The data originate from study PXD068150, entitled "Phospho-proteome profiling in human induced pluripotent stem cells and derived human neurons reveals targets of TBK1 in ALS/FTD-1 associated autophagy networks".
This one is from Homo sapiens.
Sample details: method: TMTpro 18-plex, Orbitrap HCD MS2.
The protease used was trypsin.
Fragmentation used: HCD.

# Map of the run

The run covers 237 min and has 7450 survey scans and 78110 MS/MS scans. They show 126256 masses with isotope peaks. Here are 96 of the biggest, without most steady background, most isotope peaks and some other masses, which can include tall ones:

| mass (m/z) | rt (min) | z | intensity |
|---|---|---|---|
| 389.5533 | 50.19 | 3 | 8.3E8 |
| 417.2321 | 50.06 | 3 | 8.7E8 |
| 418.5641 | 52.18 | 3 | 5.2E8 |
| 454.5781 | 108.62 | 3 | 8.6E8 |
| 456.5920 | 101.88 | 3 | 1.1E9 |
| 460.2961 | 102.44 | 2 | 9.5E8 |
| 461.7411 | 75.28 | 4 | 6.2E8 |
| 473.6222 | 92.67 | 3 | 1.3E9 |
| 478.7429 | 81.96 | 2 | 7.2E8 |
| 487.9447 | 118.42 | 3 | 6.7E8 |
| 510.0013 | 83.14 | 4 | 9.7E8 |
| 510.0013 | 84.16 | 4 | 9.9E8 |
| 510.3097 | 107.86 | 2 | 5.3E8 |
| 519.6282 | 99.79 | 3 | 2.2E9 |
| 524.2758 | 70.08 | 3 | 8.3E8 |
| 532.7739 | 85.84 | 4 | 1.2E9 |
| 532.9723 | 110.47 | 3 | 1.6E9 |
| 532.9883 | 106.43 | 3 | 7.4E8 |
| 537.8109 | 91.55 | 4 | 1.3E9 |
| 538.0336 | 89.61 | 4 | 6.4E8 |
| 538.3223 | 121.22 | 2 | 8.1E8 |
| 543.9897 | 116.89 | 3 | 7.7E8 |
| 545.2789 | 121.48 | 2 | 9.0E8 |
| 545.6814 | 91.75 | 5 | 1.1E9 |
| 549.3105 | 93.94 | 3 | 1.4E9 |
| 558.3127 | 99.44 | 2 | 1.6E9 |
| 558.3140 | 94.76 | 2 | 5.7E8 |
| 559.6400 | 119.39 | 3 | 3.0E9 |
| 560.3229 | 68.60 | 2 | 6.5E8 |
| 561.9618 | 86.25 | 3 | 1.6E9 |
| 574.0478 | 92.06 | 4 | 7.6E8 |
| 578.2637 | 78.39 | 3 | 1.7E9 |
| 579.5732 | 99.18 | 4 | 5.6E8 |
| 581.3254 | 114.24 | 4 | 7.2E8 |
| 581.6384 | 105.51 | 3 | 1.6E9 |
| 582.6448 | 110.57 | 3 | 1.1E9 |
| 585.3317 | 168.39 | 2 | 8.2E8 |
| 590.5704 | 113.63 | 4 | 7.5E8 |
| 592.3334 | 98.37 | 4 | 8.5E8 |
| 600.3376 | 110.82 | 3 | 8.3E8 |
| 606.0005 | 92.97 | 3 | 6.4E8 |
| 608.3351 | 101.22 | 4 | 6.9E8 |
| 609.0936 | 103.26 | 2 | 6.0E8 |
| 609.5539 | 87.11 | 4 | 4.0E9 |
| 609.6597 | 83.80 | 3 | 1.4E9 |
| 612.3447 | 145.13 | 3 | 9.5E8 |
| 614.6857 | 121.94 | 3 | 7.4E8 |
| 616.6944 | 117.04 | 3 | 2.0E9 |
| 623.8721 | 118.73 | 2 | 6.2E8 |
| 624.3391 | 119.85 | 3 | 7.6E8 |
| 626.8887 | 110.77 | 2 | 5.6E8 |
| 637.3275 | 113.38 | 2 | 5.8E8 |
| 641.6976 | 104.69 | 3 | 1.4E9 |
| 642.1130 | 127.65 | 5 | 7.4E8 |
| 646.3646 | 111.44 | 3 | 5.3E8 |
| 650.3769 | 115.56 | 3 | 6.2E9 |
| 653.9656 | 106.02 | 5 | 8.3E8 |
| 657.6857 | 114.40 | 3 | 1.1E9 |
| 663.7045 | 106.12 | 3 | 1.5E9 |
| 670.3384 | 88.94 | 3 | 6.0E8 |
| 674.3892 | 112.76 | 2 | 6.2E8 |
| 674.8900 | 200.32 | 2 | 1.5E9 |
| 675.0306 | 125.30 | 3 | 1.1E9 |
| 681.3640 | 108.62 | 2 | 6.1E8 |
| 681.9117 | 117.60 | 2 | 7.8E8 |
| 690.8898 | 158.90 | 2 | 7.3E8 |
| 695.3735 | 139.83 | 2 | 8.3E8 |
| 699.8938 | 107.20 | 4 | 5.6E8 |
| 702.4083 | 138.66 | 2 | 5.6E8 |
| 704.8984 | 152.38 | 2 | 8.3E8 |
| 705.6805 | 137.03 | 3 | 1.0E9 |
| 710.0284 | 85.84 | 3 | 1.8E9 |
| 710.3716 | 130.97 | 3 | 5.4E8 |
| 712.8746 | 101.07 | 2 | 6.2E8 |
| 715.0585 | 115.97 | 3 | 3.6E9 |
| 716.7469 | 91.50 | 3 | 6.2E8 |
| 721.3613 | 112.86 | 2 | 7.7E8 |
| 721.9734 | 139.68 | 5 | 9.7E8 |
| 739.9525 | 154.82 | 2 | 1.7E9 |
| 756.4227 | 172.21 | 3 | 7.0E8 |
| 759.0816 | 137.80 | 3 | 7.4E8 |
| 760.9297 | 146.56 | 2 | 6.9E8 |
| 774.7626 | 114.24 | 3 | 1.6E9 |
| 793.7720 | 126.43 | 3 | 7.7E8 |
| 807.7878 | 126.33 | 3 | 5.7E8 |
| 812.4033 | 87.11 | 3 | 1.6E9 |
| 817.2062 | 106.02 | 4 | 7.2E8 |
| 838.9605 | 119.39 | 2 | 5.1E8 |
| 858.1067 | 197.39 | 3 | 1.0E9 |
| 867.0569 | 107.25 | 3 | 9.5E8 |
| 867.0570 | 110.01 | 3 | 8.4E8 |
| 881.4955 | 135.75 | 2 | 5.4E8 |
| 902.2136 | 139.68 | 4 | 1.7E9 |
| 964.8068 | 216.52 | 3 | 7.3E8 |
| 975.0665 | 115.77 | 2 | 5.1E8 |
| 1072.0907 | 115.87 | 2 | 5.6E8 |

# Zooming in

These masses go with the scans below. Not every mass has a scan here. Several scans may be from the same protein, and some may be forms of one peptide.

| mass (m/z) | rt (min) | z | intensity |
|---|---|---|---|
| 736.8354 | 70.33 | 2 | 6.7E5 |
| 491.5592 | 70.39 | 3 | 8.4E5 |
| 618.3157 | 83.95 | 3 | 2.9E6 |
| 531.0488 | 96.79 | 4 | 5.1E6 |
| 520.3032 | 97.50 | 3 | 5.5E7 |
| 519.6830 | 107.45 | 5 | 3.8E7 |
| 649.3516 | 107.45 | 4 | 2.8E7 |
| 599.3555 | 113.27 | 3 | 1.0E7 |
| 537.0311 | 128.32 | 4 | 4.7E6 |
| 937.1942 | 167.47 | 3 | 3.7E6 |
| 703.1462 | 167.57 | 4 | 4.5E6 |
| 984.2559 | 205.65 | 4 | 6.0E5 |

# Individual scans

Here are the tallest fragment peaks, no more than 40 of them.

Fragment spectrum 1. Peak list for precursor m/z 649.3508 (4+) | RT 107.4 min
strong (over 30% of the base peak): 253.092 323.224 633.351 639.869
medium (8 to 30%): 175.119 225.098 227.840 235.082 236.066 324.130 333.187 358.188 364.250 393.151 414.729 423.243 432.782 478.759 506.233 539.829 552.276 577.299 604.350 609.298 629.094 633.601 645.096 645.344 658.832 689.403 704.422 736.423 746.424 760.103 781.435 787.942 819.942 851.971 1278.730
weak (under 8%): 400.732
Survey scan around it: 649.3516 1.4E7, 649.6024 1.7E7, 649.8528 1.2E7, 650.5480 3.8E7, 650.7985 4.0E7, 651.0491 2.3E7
Proposed peptide: (+304.21)-DHASIQM(+15.99)NVAEVDK(+304.21)VTGR
ID confidence: 0.99
Protein: Small ribosomal subunit protein eS21 (RPS21, P63220)
Peak annotations: y1 = 175.119, y3 = 333.187, y5++ = 432.782, y7++ = 539.829, y8++ = 604.350, y9 = 1278.730, y9++ = 639.869, y10++ = 689.403, y11++ = 746.424, y12++ = 819.942, b4++ = 358.188, b5++ = 414.729, b6++ = 478.759, b7++ = 552.276, b8++ = 609.298, b9++ = 658.832, y12-CH4SO++ = 787.942, precursor-CH4SO++++ = 633.351, precursor-NH3++++ = 645.096, precursor-CH4SO++++ iso1 = 633.601, precursor-NH3++++ iso1 = 645.344

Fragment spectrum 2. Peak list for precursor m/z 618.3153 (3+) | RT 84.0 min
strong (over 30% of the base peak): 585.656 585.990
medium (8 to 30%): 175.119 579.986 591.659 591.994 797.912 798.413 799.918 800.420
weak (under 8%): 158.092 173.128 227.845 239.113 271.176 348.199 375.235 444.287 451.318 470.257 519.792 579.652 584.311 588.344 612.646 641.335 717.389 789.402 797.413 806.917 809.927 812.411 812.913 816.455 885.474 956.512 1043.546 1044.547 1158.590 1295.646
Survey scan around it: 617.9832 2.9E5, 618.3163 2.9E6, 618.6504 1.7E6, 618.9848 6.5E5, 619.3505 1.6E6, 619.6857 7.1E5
Proposed peptide: (+304.21)-RHNSAS(+79.97)VENVSLR
ID confidence: 0.98
Protein: Insulin receptor substrate 2 (IRS2, Q9Y4H2)
Peak annotations: y1 = 175.119, y3 = 375.235, y5 = 588.344, y6 = 717.389, y7 = 816.455, y1-NH3 = 158.092, y2-NH3 = 271.176, y8-H3PO4 = 885.474, y9-H3PO4 = 956.512, y10-H3PO4 = 1043.546, b3-NH3++ = 348.199, b6-H3PO4++ = 470.257, b7-H3PO4++ = 519.792, b8-H3PO4++ = 584.311, b9-H3PO4++ = 641.335, precursor-H3PO4+++ = 585.656, precursor-NH3+++ = 612.646

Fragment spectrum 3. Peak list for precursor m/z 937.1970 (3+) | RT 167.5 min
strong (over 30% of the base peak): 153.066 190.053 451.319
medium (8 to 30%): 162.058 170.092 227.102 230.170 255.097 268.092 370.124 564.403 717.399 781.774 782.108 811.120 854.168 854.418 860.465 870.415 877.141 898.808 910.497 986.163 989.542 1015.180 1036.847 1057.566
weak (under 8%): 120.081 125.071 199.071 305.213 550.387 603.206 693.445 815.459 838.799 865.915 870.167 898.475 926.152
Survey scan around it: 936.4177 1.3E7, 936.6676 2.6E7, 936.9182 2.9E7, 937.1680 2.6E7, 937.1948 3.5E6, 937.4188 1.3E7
Proposed peptide: (+304.21)-AK(+304.21)FEEYGPVIEC(+57.02)DIVK(+304.21)
ID confidence: 0.90
Protein: RNA-binding protein 4B (RBM4B, Q9BQ04) (or a close relative)
Peak annotations: y1 = 451.319, y2 = 550.387, b7++ = 717.399, b9++ = 815.459, immonium F = 120.081, intact tag = 305.213

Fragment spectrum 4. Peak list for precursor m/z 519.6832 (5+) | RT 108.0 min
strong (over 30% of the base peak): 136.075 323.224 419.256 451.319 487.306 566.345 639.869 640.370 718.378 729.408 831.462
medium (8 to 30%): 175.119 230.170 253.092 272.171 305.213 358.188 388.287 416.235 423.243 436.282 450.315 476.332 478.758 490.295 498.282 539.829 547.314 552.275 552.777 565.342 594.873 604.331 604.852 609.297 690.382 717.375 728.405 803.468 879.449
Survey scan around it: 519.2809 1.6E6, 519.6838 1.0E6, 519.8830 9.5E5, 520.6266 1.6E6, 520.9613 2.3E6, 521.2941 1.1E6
The same neutral mass as scan 1, at another charge. Recurring here: that scan's b4++, b6++, b7++, b8++, y1, y7++ and y9++.
Proposed peptide: (+304.21)-DHASIQM(+15.99)NVAEVDK(+304.21)VTGR
ID confidence: 0.90
Protein: Small ribosomal subunit protein eS21 (RPS21, P63220)
Peak annotations: y1 = 175.119, y6++ = 490.295, y7++ = 539.829, y9++ = 639.869, b4++ = 358.188, b6++ = 478.758, b7++ = 552.275, b8++ = 609.297, intact tag = 305.213, b7++ iso1 = 552.777, y9++ iso1 = 640.370

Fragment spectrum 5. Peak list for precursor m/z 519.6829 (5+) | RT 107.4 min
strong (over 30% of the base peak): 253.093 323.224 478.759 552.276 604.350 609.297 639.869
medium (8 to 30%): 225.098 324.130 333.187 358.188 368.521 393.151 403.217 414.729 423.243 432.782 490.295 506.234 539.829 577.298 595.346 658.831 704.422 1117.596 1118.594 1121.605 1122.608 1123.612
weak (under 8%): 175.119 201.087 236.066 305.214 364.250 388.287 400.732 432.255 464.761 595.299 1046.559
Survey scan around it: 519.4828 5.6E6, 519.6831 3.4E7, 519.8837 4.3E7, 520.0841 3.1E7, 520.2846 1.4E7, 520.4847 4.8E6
Same precursor as scan 4. The peaks in common include scan 4's b4++, b6++, b7++, b8++, y1, y6++, y7++ and y9++.
Proposed peptide: (+304.21)-DHASIQM(+15.99)NVAEVDK(+304.21)VTGR
ID confidence: 0.99
Protein: Small ribosomal subunit protein eS21 (RPS21, P63220)
Peak annotations: y1 = 175.119, y3 = 333.187, y4 = 432.255, y5++ = 432.782, y6++ = 490.295, y7++ = 539.829, y8++ = 604.350, y9++ = 639.869, b4++ = 358.188, b5++ = 414.729, b6++ = 478.759, b7++ = 552.276, b8++ = 609.297, b9++ = 658.831, y8-H2O++ = 595.346, b15-H2O++ = 1122.608, internal AE = 201.087, intact tag = 305.214

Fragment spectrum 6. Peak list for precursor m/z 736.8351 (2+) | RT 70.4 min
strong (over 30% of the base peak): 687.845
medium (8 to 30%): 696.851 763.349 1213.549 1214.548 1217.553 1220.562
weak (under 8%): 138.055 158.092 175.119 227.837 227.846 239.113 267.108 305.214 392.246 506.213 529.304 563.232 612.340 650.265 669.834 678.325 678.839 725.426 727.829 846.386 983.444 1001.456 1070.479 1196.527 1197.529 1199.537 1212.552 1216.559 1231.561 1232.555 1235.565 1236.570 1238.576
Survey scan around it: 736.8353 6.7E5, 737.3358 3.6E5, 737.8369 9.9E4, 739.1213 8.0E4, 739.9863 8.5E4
Proposed peptide: (+304.21)-SHT(+79.97)LSGGC(+57.02)GGR
ID confidence: 0.99
Protein: Insulin receptor substrate 2 (IRS2, Q9Y4H2)
Peak annotations: y1 = 175.119, y5 = 506.213, y6 = 563.232, y7 = 650.265, y8 = 763.349, b1 = 392.246, b2 = 529.304, y1-NH3 = 158.092, y9-H3PO4 = 846.386, y10-H3PO4 = 983.444, b3-H3PO4 = 612.340, b4-H3PO4 = 725.426, precursor-H3PO4++ = 687.845, precursor-H2O++ = 727.829, intact tag = 305.214

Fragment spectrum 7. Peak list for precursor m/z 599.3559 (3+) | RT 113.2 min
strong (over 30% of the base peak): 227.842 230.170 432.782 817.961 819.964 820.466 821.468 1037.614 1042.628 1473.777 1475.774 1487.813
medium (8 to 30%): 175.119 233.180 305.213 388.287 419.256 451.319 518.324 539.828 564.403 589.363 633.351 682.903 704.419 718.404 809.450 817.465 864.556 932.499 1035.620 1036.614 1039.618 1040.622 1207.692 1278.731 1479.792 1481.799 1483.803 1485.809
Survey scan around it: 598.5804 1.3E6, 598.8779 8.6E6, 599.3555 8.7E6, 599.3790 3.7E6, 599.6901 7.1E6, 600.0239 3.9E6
Against scan 1, this peptide measures about 798.33 Da lighter. The peaks in common include scan 1's y1, y5++, y7++ and y9.
Proposed peptide: (+304.21)-NVAEVDK(+304.21)VTGR
ID confidence: 0.99
Protein: Small ribosomal subunit protein eS21 (RPS21, P63220)
Peak annotations: y1 = 175.119, y5 = 864.556, y5++ = 432.782, y7++ = 539.828, y8 = 1207.692, y9 = 1278.731, b1 = 419.256, b2 = 518.324, b3 = 589.363, b4 = 718.404, b5 = 817.465, b6 = 932.499, b7++ = 682.903, intact tag = 305.213

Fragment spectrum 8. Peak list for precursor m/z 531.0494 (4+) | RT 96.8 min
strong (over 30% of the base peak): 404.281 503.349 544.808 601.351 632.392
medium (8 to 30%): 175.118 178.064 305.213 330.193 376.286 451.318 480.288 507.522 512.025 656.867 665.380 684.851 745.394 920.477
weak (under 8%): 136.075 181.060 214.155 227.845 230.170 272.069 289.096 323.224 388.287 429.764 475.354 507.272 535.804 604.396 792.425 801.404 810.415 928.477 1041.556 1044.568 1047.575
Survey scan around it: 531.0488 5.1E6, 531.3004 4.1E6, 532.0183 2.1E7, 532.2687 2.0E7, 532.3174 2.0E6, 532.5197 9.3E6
Proposed peptide: (+304.21)-VVEC(+57.02)QLETHNRK(+304.21)
ID confidence: 0.99
Protein: Serine/threonine-protein kinase WNK1 (WNK1, Q9H4A3)
Peak annotations: y1 = 451.318, y4++ = 429.764, y5++ = 480.288, y6++ = 544.808, y7++ = 601.351, y8++ = 665.380, y9++ = 745.394, b1 = 404.281, b2 = 503.349, b3 = 632.392, b4 = 792.425, b5 = 920.477, y6-H2O++ = 535.804, y8-NH3++ = 656.867, y10-NH3++ = 801.404, a1 = 376.286, a2 = 475.354, a3 = 604.396, internal C(+57.02)Q = 289.096, intact tag = 305.213

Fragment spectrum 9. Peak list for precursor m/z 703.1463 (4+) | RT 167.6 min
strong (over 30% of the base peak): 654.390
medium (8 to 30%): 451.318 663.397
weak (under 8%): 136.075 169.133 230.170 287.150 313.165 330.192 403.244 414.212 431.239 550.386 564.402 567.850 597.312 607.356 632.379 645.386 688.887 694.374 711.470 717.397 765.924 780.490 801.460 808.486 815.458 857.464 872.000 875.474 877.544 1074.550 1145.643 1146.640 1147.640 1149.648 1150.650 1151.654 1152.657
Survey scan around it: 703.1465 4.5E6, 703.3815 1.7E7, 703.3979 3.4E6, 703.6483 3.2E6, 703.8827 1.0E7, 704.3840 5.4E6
Same neutral mass as scan 3, in a different charge state and at about the same time. Shared peaks include scan 3's b7++, b9++, y1 and y2.
Proposed peptide: (+304.21)-AK(+304.21)FEEYGPVIEC(+57.02)DIVK(+304.21)
ID confidence: 0.99
Protein: RNA-binding protein 4B (RBM4B, Q9BQ04) (or a close relative)
Peak annotations: y1 = 451.318, y2 = 550.386, b5++ = 607.356, b6++ = 688.887, b7++ = 717.397, b8++ = 765.924, b9++ = 815.458, b10++ = 872.000, immonium Y = 136.075

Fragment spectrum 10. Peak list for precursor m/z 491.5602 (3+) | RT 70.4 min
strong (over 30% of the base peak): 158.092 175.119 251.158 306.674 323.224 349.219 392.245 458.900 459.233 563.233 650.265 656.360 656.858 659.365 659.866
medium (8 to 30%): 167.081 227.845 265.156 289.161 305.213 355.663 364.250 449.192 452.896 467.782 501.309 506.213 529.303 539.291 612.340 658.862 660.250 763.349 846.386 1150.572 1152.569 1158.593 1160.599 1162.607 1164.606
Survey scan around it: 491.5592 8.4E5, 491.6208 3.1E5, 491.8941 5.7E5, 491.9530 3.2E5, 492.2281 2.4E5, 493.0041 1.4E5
The same neutral mass as scan 6, in a different charge state and at about the same time. Recurring here: scan 6's b1, b2, y1, y5, y6, y7 and y8.
Proposed peptide: (+304.21)-SHT(+79.97)LSGGC(+57.02)GGR
ID confidence: 0.99
Protein: Insulin receptor substrate 2 (IRS2, Q9Y4H2)
Peak annotations: y1 = 175.119, y3 = 289.161, y4 = 449.192, y5 = 506.213, y6 = 563.233, y7 = 650.265, y8 = 763.349, b1 = 392.245, b2 = 529.303, b2++ = 265.156, b3++ = 355.663, y1-NH3 = 158.092, y9-H3PO4 = 846.386, b3-H3PO4 = 612.340, b3-H3PO4++ = 306.674, a1 = 364.250, a2 = 501.309, precursor-H3PO4+++ = 458.900, intact tag = 305.213, precursor-H3PO4+++ iso1 = 459.233

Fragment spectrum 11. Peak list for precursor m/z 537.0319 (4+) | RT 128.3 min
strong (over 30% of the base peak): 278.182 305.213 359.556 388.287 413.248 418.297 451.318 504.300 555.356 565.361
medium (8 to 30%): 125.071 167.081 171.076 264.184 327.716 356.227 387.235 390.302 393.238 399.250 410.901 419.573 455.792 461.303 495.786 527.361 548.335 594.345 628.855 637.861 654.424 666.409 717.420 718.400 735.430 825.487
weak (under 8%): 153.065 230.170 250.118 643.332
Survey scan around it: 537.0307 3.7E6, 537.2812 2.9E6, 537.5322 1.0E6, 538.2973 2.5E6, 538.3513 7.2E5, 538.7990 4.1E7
Proposed peptide: unassigned

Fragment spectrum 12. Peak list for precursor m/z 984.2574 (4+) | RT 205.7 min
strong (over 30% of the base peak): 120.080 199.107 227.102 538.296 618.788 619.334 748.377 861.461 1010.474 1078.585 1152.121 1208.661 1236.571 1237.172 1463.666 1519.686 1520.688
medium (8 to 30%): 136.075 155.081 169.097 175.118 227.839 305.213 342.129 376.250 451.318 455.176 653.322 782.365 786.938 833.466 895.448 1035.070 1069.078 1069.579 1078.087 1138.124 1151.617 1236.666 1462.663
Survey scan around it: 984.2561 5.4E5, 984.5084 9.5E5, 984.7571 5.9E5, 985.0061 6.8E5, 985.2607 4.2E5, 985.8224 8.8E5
Proposed peptide: (+304.21)-AQDEIPALSVSRPQTGLSFLGPEPEDLEDLYSR
ID confidence: 0.90
Protein: 26S proteasome regulatory subunit 6B (PSMC4, P43686)
Peak annotations: y1 = 175.118, y4 = 538.296, y5 = 653.322, y6 = 782.365, y7 = 895.448, y8 = 1010.474, y10 = 1236.571, y10++ = 618.788, y12 = 1462.663, y13 = 1519.686, b1 = 376.250, b3 = 619.334, b4 = 748.377, b5 = 861.461, b18++ = 1078.087, b19++ = 1151.617, b21++ = 1236.666, b18-H2O++ = 1069.078, b18-NH3++ = 1069.579, a5 = 833.466, internal GP = 155.081, internal PA = 169.097, internal PE-CO = 199.107, internal PE = 227.102, internal PED = 342.129, immonium F = 120.080, immonium Y = 136.075, intact tag = 305.213, b18++ iso1 = 1078.585, b21++ iso1 = 1237.172, y12 iso1 = 1463.666, y13 iso1 = 1520.688

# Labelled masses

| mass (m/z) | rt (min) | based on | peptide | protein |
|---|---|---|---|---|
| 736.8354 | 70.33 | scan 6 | (+304.21)-SHT(+79.97)LSGGC(+57.02)GGR | IRS2 |
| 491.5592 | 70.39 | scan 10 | (+304.21)-SHT(+79.97)LSGGC(+57.02)GGR | IRS2 |
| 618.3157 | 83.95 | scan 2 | (+304.21)-RHNSAS(+79.97)VENVSLR | IRS2 |
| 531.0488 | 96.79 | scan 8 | (+304.21)-VVEC(+57.02)QLETHNRK(+304.21) | WNK1 |
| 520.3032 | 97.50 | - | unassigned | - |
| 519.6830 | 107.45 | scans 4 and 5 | (+304.21)-DHASIQM(+15.99)NVAEVDK(+304.21)VTGR | RPS21 |
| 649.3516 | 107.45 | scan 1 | (+304.21)-DHASIQM(+15.99)NVAEVDK(+304.21)VTGR | RPS21 |
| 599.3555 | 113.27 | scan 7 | (+304.21)-NVAEVDK(+304.21)VTGR | RPS21 |
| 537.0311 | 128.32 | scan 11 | unassigned | - |
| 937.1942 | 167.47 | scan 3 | (+304.21)-AK(+304.21)FEEYGPVIEC(+57.02)DIVK(+304.21) | RBM4B (or a close relative) |
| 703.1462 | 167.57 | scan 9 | (+304.21)-AK(+304.21)FEEYGPVIEC(+57.02)DIVK(+304.21) | RBM4B (or a close relative) |
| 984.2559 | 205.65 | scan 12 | (+304.21)-AQDEIPALSVSRPQTGLSFLGPEPEDLEDLYSR | PSMC4 |

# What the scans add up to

- Scans 1, 4, 5 and 7: 2 peptides of Small ribosomal subunit protein eS21 (RPS21, P63220). These scans cover residues 28-45 of its 83 residues.
- Scans 2, 6 and 10: 2 peptides of Insulin receptor substrate 2 (IRS2, Q9Y4H2). These scans cover residues 402-412 and 1171-1183 of its 1338 residues.